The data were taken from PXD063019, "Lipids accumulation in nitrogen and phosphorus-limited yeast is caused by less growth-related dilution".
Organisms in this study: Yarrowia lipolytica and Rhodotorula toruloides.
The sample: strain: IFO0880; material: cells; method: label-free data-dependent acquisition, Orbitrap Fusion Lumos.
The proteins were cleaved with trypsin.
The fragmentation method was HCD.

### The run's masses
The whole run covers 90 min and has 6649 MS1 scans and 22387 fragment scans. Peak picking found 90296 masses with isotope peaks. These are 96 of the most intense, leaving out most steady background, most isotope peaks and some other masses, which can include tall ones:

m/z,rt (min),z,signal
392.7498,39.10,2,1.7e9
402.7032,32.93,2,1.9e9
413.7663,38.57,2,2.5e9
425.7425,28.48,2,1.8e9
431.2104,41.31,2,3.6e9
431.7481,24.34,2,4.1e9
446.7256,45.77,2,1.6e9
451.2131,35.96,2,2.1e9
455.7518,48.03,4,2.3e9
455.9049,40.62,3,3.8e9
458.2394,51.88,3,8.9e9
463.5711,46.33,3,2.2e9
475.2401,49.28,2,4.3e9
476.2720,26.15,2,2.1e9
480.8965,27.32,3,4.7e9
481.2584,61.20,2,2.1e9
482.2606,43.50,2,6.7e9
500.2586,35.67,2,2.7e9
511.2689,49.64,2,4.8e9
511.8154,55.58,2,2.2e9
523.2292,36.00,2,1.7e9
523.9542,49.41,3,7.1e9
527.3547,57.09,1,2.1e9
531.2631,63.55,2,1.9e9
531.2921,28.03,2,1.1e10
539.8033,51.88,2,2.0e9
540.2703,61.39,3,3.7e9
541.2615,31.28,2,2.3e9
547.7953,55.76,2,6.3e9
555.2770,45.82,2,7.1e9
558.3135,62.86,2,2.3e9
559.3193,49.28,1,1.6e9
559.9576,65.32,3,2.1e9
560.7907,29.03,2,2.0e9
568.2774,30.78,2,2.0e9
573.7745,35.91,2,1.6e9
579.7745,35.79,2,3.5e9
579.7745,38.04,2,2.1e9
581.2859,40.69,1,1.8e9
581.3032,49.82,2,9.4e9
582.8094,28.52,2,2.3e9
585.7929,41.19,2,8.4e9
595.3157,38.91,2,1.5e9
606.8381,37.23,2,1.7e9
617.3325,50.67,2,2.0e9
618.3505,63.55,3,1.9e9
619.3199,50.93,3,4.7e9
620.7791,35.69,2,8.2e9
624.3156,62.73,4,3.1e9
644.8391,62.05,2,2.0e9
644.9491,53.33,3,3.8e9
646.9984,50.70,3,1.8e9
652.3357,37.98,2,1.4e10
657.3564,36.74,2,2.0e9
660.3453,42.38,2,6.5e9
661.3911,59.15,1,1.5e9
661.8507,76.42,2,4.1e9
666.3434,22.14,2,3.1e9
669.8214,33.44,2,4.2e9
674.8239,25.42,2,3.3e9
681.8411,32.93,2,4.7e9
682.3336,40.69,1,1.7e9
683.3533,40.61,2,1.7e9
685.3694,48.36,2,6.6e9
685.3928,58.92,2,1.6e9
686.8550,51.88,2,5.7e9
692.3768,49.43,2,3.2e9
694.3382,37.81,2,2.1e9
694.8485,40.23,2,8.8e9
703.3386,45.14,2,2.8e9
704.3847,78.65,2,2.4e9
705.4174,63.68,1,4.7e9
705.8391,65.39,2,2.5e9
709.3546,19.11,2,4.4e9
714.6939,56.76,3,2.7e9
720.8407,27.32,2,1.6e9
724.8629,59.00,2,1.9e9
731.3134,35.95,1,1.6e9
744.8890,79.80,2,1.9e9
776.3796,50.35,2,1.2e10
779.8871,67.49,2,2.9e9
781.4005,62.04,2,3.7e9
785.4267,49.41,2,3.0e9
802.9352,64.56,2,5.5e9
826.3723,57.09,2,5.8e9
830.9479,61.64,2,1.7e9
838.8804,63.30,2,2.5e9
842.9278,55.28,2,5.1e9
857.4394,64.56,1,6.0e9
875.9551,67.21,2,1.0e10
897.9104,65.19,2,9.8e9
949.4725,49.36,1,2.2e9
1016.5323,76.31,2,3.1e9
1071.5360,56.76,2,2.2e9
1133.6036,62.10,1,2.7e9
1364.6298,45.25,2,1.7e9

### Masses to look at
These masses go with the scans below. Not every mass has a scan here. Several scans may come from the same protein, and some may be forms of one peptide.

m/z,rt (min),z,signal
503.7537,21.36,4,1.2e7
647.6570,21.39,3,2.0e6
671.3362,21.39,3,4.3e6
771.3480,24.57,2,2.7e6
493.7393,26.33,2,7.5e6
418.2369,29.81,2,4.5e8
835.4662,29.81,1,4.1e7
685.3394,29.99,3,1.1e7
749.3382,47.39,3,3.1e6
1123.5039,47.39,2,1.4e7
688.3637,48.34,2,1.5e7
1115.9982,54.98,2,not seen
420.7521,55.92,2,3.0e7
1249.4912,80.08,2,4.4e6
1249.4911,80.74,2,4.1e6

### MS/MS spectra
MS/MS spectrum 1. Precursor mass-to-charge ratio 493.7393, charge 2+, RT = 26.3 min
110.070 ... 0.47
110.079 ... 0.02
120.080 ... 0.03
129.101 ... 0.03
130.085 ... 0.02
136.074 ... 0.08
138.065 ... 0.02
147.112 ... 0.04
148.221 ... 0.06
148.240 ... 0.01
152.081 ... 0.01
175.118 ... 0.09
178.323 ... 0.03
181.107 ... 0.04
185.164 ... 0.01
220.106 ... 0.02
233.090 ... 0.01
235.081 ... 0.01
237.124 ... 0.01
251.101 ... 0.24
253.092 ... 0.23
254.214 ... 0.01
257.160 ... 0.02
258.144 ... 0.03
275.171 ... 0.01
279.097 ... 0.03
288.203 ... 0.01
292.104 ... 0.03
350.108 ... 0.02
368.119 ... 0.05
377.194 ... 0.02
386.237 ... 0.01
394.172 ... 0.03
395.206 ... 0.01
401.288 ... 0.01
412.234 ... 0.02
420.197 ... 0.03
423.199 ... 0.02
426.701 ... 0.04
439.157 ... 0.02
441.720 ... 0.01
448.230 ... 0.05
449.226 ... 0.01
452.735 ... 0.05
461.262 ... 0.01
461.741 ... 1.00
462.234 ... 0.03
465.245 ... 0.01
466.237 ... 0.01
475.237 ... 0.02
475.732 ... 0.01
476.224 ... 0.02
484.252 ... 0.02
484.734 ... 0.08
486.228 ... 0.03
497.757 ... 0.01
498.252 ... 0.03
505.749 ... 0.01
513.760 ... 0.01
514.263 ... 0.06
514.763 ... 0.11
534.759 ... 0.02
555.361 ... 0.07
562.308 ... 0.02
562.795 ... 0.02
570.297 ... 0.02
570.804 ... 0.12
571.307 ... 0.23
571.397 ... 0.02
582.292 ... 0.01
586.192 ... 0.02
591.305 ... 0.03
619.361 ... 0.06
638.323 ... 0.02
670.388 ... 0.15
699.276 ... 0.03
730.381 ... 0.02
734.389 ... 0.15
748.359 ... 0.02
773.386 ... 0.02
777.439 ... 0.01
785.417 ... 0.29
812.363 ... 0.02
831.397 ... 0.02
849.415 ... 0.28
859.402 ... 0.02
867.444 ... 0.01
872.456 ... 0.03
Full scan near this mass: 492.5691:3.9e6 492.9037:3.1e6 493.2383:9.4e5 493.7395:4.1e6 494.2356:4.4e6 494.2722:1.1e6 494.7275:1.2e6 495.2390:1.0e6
Best candidate: HDDAM(ox)LLR
P(correct): 99%
Matched peaks: 110.070 [imm(H)], 175.118 [y1], 235.081 [b2-H2O], 253.092 [b2], 288.203 [y2], 350.108 [b3-H2O], 368.119 [b3], 401.288 [y3], 439.157 [b4], 461.741 [precursor-CH4SO(2+)], 484.734 [precursor-H2O(2+)], 555.361 [y5-CH4SO], 586.192 [b5], 619.361 [y5], 670.388 [y6-CH4SO], 699.276 [b6], 734.389 [y6], 748.359 [b7-CH4SO], 785.417 [y7-CH4SO], 812.363 [b7], 831.397 [y7-H2O], 849.415 [y7]

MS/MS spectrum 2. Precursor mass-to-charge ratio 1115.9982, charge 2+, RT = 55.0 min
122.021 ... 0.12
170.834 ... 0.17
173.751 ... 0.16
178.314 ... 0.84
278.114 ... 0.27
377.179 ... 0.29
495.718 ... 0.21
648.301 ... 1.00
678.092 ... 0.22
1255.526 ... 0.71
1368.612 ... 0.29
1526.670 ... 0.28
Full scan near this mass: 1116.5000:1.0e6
Best candidate: NYVQEASAISQN(deam)NYPESMGK
P(correct): 40%
Other possibilities: NYVQEASAISQNN(deam)YPESMGK (35%); NYVQEASAISQ(deam)NNYPESMGK (15%)
The doubt is over which residue is modified.
Matched peaks, taking the likeliest candidate: 278.114 [b2], 377.179 [b3], 648.301 [y6], 1255.526 [y11], 1368.612 [y12], 1526.670 [y14]

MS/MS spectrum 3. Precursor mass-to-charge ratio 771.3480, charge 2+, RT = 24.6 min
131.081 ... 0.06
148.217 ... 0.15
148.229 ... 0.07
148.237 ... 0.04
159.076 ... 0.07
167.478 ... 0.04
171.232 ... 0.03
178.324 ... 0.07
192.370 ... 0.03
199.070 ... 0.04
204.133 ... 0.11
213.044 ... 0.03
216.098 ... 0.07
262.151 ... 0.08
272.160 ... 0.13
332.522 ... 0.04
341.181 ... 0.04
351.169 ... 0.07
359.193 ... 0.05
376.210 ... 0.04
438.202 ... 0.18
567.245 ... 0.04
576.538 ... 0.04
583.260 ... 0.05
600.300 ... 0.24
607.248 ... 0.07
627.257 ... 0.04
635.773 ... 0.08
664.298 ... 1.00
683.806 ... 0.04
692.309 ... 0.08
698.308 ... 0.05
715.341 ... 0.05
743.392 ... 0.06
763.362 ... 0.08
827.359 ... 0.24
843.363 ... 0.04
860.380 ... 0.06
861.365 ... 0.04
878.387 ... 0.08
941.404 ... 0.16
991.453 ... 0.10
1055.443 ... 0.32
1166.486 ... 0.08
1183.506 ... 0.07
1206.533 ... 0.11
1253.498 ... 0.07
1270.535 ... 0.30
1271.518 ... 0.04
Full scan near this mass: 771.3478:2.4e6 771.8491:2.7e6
Best candidate: SAISQNNYPESM(ox)GK
P(correct): 99%
Matched peaks: 131.081 [a2], 159.076 [b2], 204.133 [y2], 216.098 [int. SQ], 272.160 [b3], 341.181 [b4-H2O], 351.169 [y3], 359.193 [b4], 438.202 [y4], 567.245 [y5], 600.300 [y6-CH4SO], 627.257 [y11-NH3(2+)], 635.773 [y11(2+)], 664.298 [y6], 683.806 [y12-NH3(2+)], 692.309 [y12(2+)], 698.308 [b7-NH3], 715.341 [b7], 763.362 [y7-CH4SO], 827.359 [y7], 860.380 [b8-H2O], 861.365 [b8-NH3], 941.404 [y8], 991.453 [y9-CH4SO], 1055.443 [y9], 1166.486 [y10-NH3], 1183.506 [y10], 1206.533 [y11-CH4SO], 1253.498 [y11-NH3], 1270.535 [y11]

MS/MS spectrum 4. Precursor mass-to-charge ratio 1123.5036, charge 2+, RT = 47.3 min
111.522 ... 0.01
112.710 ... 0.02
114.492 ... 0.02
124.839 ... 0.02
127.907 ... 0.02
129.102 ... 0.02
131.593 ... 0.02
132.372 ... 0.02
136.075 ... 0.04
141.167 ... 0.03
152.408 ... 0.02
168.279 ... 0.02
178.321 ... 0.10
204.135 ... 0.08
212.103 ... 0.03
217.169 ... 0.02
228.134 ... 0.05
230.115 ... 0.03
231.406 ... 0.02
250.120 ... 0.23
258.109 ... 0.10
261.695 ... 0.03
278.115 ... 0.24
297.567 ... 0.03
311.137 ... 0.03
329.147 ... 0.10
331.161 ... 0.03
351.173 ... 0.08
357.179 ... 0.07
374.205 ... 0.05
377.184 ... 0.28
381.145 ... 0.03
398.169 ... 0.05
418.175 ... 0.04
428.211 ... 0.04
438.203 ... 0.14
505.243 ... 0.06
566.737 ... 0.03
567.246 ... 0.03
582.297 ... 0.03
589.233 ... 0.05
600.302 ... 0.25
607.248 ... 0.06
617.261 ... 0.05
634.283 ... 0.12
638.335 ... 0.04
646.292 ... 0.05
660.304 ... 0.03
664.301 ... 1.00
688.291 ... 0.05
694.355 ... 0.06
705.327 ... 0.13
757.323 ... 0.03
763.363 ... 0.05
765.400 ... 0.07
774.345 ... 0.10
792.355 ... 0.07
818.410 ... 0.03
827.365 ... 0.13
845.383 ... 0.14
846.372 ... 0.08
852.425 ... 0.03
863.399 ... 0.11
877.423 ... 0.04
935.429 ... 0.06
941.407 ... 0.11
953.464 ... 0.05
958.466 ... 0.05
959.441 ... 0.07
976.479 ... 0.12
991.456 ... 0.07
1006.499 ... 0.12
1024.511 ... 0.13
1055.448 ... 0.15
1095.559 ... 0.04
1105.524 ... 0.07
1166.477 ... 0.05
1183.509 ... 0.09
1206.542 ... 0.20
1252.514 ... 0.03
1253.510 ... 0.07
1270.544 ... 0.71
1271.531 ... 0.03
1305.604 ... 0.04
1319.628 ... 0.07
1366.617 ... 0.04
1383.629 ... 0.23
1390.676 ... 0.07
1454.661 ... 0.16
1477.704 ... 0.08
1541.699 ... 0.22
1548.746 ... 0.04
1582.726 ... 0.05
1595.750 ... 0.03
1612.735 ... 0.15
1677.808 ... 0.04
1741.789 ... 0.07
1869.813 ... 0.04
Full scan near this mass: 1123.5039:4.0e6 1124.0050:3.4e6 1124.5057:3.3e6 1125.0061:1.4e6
Relative to scan 3, this peptide measures about 704.31 Da heavier. Shared peaks include that scan's y4, y5, y6, y7, y8, y9, y10 and y11. Moved by the same mass: scan 3's b2 to 863.399 (b8 here), b3 to 976.479 (b9 here).
Best candidate: NYVQEASAISQNNYPESM(ox)GK
P(correct): 99%
Matched peaks: 129.102 [y1-H2O], 136.075 [imm(Y)], 204.135 [y2], 212.103 [int. ASA-H2O], 228.134 [int. VQ], 230.115 [int. ASA], 250.120 [a2], 258.109 [int. QE], 278.115 [b2], 311.137 [int. QEA-H2O], 329.147 [int. QEA], 351.173 [y3], 357.179 [int. VQE], 374.205 [y4-CH4SO], 377.184 [b3], 438.203 [y4], 505.243 [b4], 567.246 [y5], 600.302 [y6-CH4SO], 617.261 [b5-NH3], 634.283 [b5], 646.292 [y6-H2O], 664.301 [y6], 688.291 [b6-NH3], 705.327 [b6], 763.363 [y7-CH4SO], 774.345 [b7-H2O], 792.355 [b7], 827.365 [y7], 845.383 [b8-H2O], 846.372 [b8-NH3], 863.399 [b8], 935.429 [y17(2+)], 941.407 [y8], 958.466 [b9-H2O], 959.441 [b9-NH3], 976.479 [b9], 991.456 [y9-CH4SO], 1055.448 [y9], 1166.477 [y10-NH3], 1183.509 [y10], 1206.542 [y11-CH4SO], 1253.510 [y11-NH3], 1270.544 [y11], 1305.604 [b12], 1319.628 [y12-CH4SO], 1366.617 [y12-NH3], 1383.629 [y12], 1454.661 [y13], 1477.704 [y14-CH4SO], 1541.699 [y14], 1548.746 [y15-CH4SO], 1582.726 [b14], 1612.735 [y15], 1741.789 [y16], 1869.813 [y17]

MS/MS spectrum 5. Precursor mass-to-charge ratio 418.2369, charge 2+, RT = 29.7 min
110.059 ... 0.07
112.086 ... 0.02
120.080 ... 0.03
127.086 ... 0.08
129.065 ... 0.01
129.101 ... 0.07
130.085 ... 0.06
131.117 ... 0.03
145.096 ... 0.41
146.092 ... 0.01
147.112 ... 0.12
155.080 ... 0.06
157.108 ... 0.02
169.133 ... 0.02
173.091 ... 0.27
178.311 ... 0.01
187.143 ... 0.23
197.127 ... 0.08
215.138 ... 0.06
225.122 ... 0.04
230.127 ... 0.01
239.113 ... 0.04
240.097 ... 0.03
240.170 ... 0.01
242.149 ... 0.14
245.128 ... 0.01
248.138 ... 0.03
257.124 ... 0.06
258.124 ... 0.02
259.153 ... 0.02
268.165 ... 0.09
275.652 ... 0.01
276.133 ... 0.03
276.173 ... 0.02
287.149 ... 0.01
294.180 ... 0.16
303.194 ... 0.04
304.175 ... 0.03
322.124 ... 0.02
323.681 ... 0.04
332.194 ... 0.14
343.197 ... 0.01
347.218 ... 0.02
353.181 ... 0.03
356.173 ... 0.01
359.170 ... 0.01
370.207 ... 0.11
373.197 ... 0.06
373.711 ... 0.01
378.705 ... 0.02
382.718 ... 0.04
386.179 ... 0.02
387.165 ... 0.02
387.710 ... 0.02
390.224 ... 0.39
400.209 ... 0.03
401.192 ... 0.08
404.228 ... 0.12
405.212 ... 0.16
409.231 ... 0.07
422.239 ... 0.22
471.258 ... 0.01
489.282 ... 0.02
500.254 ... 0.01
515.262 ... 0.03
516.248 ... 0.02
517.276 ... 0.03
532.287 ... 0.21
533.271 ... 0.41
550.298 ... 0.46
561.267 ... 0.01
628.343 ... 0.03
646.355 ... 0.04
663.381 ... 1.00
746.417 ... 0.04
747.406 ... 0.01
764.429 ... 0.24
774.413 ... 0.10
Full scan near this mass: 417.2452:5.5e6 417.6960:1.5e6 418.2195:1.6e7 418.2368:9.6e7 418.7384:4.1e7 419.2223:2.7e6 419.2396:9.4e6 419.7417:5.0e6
Best candidate: ATLQQFK
P(correct): 99%
Matched peaks: 120.080 [imm(F)], 129.101 [y1-H2O], 130.085 [y1-NH3], 145.096 [a2], 147.112 [y1], 155.080 [b2-H2O], 173.091 [b2], 187.143 [int. TL-CO], 197.127 [int. TL-H2O], 215.138 [int. TL], 242.149 [int. LQ], 248.138 [int. QF-CO], 257.124 [int. QQ], 268.165 [b3-H2O], 275.652 [y4(2+)], 276.133 [int. QF], 294.180 [y2], 323.681 [y5-NH3(2+)], 332.194 [y5(2+)], 343.197 [int. TLQ], 370.207 [int. LQQ], 373.711 [y6-H2O(2+)], 382.718 [y6(2+)], 404.228 [y3-H2O], 405.212 [y3-NH3], 409.231 [precursor-H2O(2+)], 422.239 [y3], 471.258 [int. TLQQ], 517.276 [int. LQQF], 532.287 [y4-H2O], 533.271 [y4-NH3], 550.298 [y4], 646.355 [y5-NH3], 663.381 [y5], 746.417 [y6-H2O], 747.406 [y6-NH3], 764.429 [y6]

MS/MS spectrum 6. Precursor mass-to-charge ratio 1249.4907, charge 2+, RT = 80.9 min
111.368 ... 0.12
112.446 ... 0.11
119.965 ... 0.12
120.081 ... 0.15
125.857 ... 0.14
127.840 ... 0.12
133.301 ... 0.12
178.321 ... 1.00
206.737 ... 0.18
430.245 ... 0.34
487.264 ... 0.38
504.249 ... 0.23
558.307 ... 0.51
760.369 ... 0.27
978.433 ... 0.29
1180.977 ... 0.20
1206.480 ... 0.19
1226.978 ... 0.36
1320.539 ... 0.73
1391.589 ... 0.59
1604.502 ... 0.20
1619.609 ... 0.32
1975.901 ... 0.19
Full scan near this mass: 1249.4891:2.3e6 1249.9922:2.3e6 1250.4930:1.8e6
Best candidate: FLGGEC(nem)EC(nem)AGGC(nem)SM(ox)SDAGPWK with an M+2 precursor
P(correct): 90%
Matched peaks: 120.081 [imm(F)], 430.245 [y3], 487.264 [y4], 504.249 [b5], 558.307 [y5], 760.369 [y7]

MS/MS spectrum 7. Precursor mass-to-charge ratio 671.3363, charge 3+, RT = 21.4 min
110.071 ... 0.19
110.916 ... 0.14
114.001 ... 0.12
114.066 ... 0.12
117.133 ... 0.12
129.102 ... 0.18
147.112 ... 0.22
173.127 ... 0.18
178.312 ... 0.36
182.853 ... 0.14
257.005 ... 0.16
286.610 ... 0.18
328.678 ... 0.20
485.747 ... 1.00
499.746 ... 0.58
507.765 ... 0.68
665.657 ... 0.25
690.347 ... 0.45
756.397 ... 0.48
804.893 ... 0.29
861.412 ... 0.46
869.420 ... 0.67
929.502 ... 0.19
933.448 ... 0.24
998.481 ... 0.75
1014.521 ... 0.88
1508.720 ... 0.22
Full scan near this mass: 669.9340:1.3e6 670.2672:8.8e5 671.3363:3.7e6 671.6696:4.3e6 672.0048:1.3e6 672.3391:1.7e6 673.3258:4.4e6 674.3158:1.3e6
Best candidate: AAGRYPTSGHPGNLTQEQK
P(correct): 90%
Matched peaks: 110.071 [imm(H)], 129.102 [y1-H2O], 147.112 [y1], 499.746 [b10(2+)], 507.765 [y9(2+)], 665.657 [precursor-NH3(3+)], 690.347 [b14(2+)], 804.893 [b16(2+)], 861.412 [b9], 869.420 [b17(2+)], 933.448 [b18(2+)], 998.481 [b10], 1014.521 [y9]

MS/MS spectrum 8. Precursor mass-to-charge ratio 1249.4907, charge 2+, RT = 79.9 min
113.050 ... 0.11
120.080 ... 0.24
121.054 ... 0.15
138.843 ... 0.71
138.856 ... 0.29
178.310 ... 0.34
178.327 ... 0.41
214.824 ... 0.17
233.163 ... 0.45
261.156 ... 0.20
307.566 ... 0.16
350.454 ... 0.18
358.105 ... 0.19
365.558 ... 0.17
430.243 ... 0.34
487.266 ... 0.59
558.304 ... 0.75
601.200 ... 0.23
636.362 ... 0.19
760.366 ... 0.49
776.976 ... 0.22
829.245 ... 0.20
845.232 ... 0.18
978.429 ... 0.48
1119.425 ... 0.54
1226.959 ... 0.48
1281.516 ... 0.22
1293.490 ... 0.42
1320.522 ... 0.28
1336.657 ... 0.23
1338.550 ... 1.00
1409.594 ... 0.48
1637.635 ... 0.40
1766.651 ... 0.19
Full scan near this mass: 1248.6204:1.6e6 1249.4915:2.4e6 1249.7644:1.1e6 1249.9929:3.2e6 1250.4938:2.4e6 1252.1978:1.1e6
Best candidate: FLGGEC(nem)EC(nem)AGGC(nem)SM(ox)SDAGPWK with an M+2 precursor
P(correct): 90%
Matched peaks: 120.080 [imm(F)], 233.163 [a2], 261.156 [b2], 430.243 [y3], 487.266 [y4], 558.304 [y5], 760.366 [y7]

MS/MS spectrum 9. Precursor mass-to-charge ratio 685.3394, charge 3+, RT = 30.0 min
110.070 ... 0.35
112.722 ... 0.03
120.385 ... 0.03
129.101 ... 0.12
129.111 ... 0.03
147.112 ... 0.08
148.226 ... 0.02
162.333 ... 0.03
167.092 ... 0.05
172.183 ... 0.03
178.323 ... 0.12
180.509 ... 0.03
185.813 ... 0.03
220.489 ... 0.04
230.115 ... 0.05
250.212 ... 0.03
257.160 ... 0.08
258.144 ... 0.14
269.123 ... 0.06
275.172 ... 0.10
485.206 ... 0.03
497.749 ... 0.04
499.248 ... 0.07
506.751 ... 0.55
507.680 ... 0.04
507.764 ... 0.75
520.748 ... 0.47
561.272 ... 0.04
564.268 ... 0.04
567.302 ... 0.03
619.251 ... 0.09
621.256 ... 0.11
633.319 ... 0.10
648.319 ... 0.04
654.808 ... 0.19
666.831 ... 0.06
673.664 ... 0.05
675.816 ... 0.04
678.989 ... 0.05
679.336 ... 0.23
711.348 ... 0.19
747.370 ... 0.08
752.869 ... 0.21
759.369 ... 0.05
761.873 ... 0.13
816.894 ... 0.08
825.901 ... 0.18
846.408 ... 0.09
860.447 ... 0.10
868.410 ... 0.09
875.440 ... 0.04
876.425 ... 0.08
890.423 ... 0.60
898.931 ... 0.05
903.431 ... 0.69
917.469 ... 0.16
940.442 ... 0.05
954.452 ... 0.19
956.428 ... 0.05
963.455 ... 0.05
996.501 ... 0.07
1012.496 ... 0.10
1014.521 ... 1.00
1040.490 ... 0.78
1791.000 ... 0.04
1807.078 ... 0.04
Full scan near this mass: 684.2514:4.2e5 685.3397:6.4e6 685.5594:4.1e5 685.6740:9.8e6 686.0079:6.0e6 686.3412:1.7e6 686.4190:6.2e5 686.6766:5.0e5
Relative to scan 7, the neutral mass is about 42.01 Da heavier. Shared peaks include that scan's y1, y9 and y9(2+). Moved by the same mass, divided by the ion's charge: that scan's b9 to 903.431, b10 to 1040.490, b10(2+) to 520.748, b14(2+) to 711.348, b16(2+) to 825.901.
Best candidate: (ac)-AAGRYPTSGHPGNLTQEQK
P(correct): 99%
Matched peaks: 110.070 [imm(H)], 129.101 [y1-H2O], 147.112 [y1], 230.115 [int. TQ], 257.160 [y2-H2O], 258.144 [y2-NH3], 269.123 [int. PGN], 275.172 [y2], 499.248 [y9-NH3(2+)], 507.764 [y9(2+)], 520.748 [b10(2+)], 561.272 [b5], 633.319 [y5], 648.319 [y12(2+)], 654.808 [b13(2+)], 679.336 [precursor-H2O(3+)], 711.348 [b14(2+)], 747.370 [y14(2+)], 752.869 [b15-H2O(2+)], 761.873 [b15(2+)], 816.894 [b16-H2O(2+)], 825.901 [b16(2+)], 846.408 [b8], 860.447 [y7], 875.440 [a9], 890.423 [b17(2+)], 903.431 [b9], 917.469 [y8], 954.452 [b18(2+)], 996.501 [y9-H2O], 1012.496 [a10], 1014.521 [y9], 1040.490 [b10]

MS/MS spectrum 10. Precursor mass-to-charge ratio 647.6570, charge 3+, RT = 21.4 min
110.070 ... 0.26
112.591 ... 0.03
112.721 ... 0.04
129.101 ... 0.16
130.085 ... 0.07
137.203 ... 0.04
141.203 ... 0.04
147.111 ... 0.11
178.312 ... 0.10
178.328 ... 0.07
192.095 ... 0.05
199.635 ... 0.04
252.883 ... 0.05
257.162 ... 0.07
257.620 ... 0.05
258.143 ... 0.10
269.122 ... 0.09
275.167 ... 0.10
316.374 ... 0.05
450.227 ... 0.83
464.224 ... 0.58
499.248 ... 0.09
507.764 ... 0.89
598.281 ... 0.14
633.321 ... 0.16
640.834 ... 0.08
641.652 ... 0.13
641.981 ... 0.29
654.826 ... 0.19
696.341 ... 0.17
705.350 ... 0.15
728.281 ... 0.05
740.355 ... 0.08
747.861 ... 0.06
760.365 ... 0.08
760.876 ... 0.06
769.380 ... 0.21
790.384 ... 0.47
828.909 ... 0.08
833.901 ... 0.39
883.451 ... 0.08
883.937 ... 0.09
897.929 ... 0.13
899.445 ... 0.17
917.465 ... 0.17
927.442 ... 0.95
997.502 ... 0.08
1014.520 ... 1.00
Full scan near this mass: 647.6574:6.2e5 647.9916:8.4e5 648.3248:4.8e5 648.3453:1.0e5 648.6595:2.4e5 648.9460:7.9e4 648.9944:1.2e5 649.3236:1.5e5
Relative to scan 7, this peptide measures about 71.04 Da lighter. The two peak together, so the shorter may have broken off the longer in the ion source. The peaks in common include that scan's y1, y9 and y9(2+). Moved by the same mass, divided by the ion's charge: scan 7's b9 to 790.384 (b8 here), b10 to 927.442 (b9 here), b10(2+) to 464.224 (b9(2+) here), b14(2+) to 654.826 (b13(2+) here), b16(2+) to 769.380 (b15(2+) here).
Best candidate: AGRYPTSGHPGNLTQEQK
P(correct): 99%
Matched peaks: 110.070 [imm(H)], 129.101 [y1-H2O], 130.085 [y1-NH3], 147.111 [y1], 257.162 [y2-H2O], 258.143 [y2-NH3], 269.122 [int. PGN], 275.167 [y2], 450.227 [y8-H2O(2+)], 464.224 [b9(2+)], 499.248 [y9-NH3(2+)], 507.764 [y9(2+)], 598.281 [b12(2+)], 633.321 [y5], 641.652 [precursor-H2O(3+)], 641.981 [precursor-NH3(3+)], 654.826 [b13(2+)], 696.341 [b14-H2O(2+)], 705.350 [b14(2+)], 760.365 [b15-H2O(2+)], 769.380 [b15(2+)], 790.384 [b8], 828.909 [y15(2+)], 833.901 [b16(2+)], 897.929 [b17(2+)], 899.445 [a9], 917.465 [y8], 927.442 [b9], 997.502 [y9-NH3], 1014.520 [y9]

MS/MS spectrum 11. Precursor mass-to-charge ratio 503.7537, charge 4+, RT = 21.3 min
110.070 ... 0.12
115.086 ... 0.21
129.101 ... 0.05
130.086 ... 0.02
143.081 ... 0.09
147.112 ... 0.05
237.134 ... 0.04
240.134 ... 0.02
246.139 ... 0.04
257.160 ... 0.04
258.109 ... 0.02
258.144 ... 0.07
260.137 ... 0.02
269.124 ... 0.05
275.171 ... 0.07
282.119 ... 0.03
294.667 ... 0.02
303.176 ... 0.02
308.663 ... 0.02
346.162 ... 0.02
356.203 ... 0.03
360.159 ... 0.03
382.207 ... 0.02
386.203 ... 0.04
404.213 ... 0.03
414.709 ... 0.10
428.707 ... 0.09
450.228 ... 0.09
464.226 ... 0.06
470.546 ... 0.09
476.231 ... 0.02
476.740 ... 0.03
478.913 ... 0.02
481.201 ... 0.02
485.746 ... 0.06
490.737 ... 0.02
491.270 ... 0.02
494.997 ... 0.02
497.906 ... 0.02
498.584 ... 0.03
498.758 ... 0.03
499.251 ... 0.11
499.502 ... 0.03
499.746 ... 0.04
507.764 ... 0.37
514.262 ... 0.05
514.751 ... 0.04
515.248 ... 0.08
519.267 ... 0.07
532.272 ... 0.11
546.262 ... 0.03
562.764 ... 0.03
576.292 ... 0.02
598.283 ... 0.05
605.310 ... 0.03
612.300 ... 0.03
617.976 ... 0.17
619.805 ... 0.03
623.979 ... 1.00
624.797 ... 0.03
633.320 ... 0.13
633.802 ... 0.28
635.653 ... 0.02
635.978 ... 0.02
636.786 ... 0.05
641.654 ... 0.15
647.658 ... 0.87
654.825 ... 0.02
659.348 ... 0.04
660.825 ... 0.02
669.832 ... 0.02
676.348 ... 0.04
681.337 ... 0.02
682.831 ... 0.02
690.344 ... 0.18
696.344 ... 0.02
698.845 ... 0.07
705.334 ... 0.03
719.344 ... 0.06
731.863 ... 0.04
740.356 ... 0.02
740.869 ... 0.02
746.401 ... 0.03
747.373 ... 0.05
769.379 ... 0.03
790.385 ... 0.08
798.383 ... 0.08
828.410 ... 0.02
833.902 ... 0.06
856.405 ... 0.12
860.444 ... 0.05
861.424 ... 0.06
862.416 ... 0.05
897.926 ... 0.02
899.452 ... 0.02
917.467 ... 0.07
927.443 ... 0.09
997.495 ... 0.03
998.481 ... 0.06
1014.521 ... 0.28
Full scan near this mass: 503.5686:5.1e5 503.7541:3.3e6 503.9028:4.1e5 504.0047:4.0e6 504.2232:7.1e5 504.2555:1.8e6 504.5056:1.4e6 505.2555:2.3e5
Same neutral mass as scan 7, in a different charge state and at about the same time. Recurring here: that scan's b9, b10, b10(2+), b14(2+), y1, y9 and y9(2+).
Best candidate: AAGRYPTSGHPGNLTQEQK
P(correct): 99%
Matched peaks: 110.070 [imm(H)], 115.086 [a2], 129.101 [y1-H2O], 130.086 [y1-NH3], 143.081 [b2], 147.112 [y1], 257.160 [y2-H2O], 258.109 [int. QE], 258.144 [y2-NH3], 260.137 [b5(2+)], 269.124 [int. PGN], 275.171 [y2], 282.119 [int. SGH], 308.663 [b6(2+)], 356.203 [b4], 382.207 [int. PGNL], 386.203 [y3-H2O], 404.213 [y3], 450.228 [y8-H2O(2+)], 490.737 [b10-H2O(2+)], 491.270 [a5], 498.584 [y14(3+)], 498.758 [y9-H2O(2+)], 499.251 [precursor-H2O(4+)], 499.502 [precursor-NH3(4+)], 499.746 [b10(2+)], 507.764 [y9(2+)], 514.262 [y4-H2O], 515.248 [y4-NH3], 519.267 [b5], 532.272 [y4], 576.292 [y10(2+)], 623.979 [y17(3+)], 624.797 [b13-H2O(2+)], 633.320 [y5], 633.802 [b13(2+)], 647.658 [y18(3+)], 681.337 [b14-H2O(2+)], 690.344 [b14(2+)], 698.845 [y13(2+)], 731.863 [b15-H2O(2+)], 740.869 [b15(2+)], 746.401 [y6], 747.373 [y14(2+)], 860.444 [y7], 861.424 [b9], 899.452 [y8-H2O], 917.467 [y8], 997.495 [y9-NH3], 998.481 [b10], 1014.521 [y9]
Probable co-eluting peptide: VHEDTHMLNEQR (3+, m/z 503.57): 237.134 [b2], 303.176 [y2], 481.201 [b4], 546.262 [y4], 659.348 [y5], 790.385 [y6], 927.443 [y7]

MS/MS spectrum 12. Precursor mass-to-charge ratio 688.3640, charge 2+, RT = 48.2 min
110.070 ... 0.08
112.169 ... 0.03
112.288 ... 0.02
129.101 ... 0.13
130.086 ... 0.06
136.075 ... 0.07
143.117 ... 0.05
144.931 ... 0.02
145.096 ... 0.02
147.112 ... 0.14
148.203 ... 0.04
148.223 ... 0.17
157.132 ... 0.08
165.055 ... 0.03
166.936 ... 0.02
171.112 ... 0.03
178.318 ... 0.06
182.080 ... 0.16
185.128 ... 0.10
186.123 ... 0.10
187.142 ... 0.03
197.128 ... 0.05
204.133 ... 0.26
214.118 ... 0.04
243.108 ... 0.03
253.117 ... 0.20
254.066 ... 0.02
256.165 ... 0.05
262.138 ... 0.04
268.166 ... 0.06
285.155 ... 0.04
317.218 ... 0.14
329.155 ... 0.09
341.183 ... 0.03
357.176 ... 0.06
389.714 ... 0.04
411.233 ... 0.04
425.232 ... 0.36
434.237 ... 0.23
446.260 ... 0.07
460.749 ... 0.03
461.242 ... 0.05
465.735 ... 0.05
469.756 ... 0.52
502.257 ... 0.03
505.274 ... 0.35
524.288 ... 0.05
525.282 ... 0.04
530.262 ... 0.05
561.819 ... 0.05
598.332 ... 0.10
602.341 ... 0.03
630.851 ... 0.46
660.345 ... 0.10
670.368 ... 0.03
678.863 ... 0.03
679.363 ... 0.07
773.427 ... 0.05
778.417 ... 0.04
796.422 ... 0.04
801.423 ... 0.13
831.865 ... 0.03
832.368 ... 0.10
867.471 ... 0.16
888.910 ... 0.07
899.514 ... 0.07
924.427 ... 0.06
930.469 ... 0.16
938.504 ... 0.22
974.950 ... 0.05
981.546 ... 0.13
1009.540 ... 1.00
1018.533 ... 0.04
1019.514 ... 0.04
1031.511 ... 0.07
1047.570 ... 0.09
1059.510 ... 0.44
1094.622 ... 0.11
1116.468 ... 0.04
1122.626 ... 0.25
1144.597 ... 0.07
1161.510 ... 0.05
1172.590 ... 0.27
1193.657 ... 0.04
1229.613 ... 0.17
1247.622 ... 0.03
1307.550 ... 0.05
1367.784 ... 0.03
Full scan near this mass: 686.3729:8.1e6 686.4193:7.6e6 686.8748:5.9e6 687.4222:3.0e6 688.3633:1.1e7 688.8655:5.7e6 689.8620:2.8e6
Best candidate: DGRPVYIEQ(deam)LGK
P(correct): 99%
Matched peaks: 129.101 [y1-H2O], 130.086 [y1-NH3], 136.075 [imm(Y)], 147.112 [y1], 186.123 [y2-H2O], 204.133 [y2], 317.218 [y3], 329.155 [b3], 446.260 [y4], 465.735 [b8(2+)], 524.288 [y9(2+)], 525.282 [b5], 530.262 [b9(2+)], 602.341 [y10(2+)], 630.851 [y11(2+)], 670.368 [y6-H2O], 679.363 [precursor-H2O(2+)], 773.427 [a7], 801.423 [b7], 930.469 [b8], 1031.511 [a9], 1047.570 [y9], 1059.510 [b9], 1144.597 [a10], 1172.590 [b10], 1229.613 [b11]

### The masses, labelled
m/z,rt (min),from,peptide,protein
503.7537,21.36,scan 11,AAGRYPTSGHPGNLTQEQK,BY PROTMAP: gi|472581343|gb|EMS19082.1| Sec14-like protein [Rhodosporidium toruloides NP11] gi|647395472|emb|CDR36909.1| RHTO0S02e08416g1_1 [Rhodosporidium toruloides] (A0A0K3CHT4)
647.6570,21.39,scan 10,AGRYPTSGHPGNLTQEQK,BY PROTMAP: gi|472581343|gb|EMS19082.1| Sec14-like protein [Rhodosporidium toruloides NP11] gi|647395472|emb|CDR36909.1| RHTO0S02e08416g1_1 [Rhodosporidium toruloides] (A0A0K3CHT4)
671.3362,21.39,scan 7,AAGRYPTSGHPGNLTQEQK,BY PROTMAP: gi|472581343|gb|EMS19082.1| Sec14-like protein [Rhodosporidium toruloides NP11] gi|647395472|emb|CDR36909.1| RHTO0S02e08416g1_1 [Rhodosporidium toruloides] (A0A0K3CHT4)
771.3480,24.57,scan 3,SAISQNNYPESM(ox)GK,BY PROTMAP: gi|472581343|gb|EMS19082.1| Sec14-like protein [Rhodosporidium toruloides NP11] gi|647395472|emb|CDR36909.1| RHTO0S02e08416g1_1 [Rhodosporidium toruloides] (A0A0K3CHT4)
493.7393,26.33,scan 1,HDDAM(ox)LLR,BY PROTMAP: gi|472581343|gb|EMS19082.1| Sec14-like protein [Rhodosporidium toruloides NP11] gi|647395472|emb|CDR36909.1| RHTO0S02e08416g1_1 [Rhodosporidium toruloides] (A0A0K3CHT4)
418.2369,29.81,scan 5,ATLQQFK,BY PROTMAP: gi|472581343|gb|EMS19082.1| Sec14-like protein [Rhodosporidium toruloides NP11] gi|647395472|emb|CDR36909.1| RHTO0S02e08416g1_1 [Rhodosporidium toruloides] (A0A0K3CHT4)
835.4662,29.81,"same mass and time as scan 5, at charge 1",ATLQQFK,BY PROTMAP: gi|472581343|gb|EMS19082.1| Sec14-like protein [Rhodosporidium toruloides NP11] gi|647395472|emb|CDR36909.1| RHTO0S02e08416g1_1 [Rhodosporidium toruloides] (A0A0K3CHT4)
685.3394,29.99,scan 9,(ac)-AAGRYPTSGHPGNLTQEQK,BY PROTMAP: gi|472581343|gb|EMS19082.1| Sec14-like protein [Rhodosporidium toruloides NP11] gi|647395472|emb|CDR36909.1| RHTO0S02e08416g1_1 [Rhodosporidium toruloides] (A0A0K3CHT4)
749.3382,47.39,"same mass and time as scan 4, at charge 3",NYVQEASAISQNNYPESM(ox)GK,BY PROTMAP: gi|472581343|gb|EMS19082.1| Sec14-like protein [Rhodosporidium toruloides NP11] gi|647395472|emb|CDR36909.1| RHTO0S02e08416g1_1 [Rhodosporidium toruloides] (A0A0K3CHT4)
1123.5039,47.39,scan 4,NYVQEASAISQNNYPESM(ox)GK,BY PROTMAP: gi|472581343|gb|EMS19082.1| Sec14-like protein [Rhodosporidium toruloides NP11] gi|647395472|emb|CDR36909.1| RHTO0S02e08416g1_1 [Rhodosporidium toruloides] (A0A0K3CHT4)
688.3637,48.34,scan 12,DGRPVYIEQ(deam)LGK,BY PROTMAP: gi|472581343|gb|EMS19082.1| Sec14-like protein [Rhodosporidium toruloides NP11] gi|647395472|emb|CDR36909.1| RHTO0S02e08416g1_1 [Rhodosporidium toruloides] (A0A0K3CHT4)
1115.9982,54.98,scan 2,NYVQEASAISQN(deam)NYPESMGK (site uncertain),BY PROTMAP: gi|472581343|gb|EMS19082.1| Sec14-like protein [Rhodosporidium toruloides NP11] gi|647395472|emb|CDR36909.1| RHTO0S02e08416g1_1 [Rhodosporidium toruloides] (A0A0K3CHT4)
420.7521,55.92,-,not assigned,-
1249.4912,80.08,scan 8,FLGGEC(nem)EC(nem)AGGC(nem)SM(ox)SDAGPWK with an M+2 precursor,BY PROTMAP: gi|472581343|gb|EMS19082.1| Sec14-like protein [Rhodosporidium toruloides NP11] gi|647395472|emb|CDR36909.1| RHTO0S02e08416g1_1 [Rhodosporidium toruloides] (A0A0K3CHT4)
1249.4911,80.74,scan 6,FLGGEC(nem)EC(nem)AGGC(nem)SM(ox)SDAGPWK with an M+2 precursor,BY PROTMAP: gi|472581343|gb|EMS19082.1| Sec14-like protein [Rhodosporidium toruloides NP11] gi|647395472|emb|CDR36909.1| RHTO0S02e08416g1_1 [Rhodosporidium toruloides] (A0A0K3CHT4)

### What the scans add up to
- Scans 1, 2, 3, 4, 5, 6, 7, 8, 9, 10, 11 and 12: 8 peptides of BY PROTMAP: gi|472581343|gb|EMS19082.1| Sec14-like protein [Rhodosporidium toruloides NP11] gi|647395472|emb|CDR36909.1| RHTO0S02e08416g1_1 [Rhodosporidium toruloides] (FGENESH: predicted gene_8.224, A0A0K3CHT4). These scans cover residues 2-27, 41-48, 105-116, 180-199 and 251-271 of its 318 residues.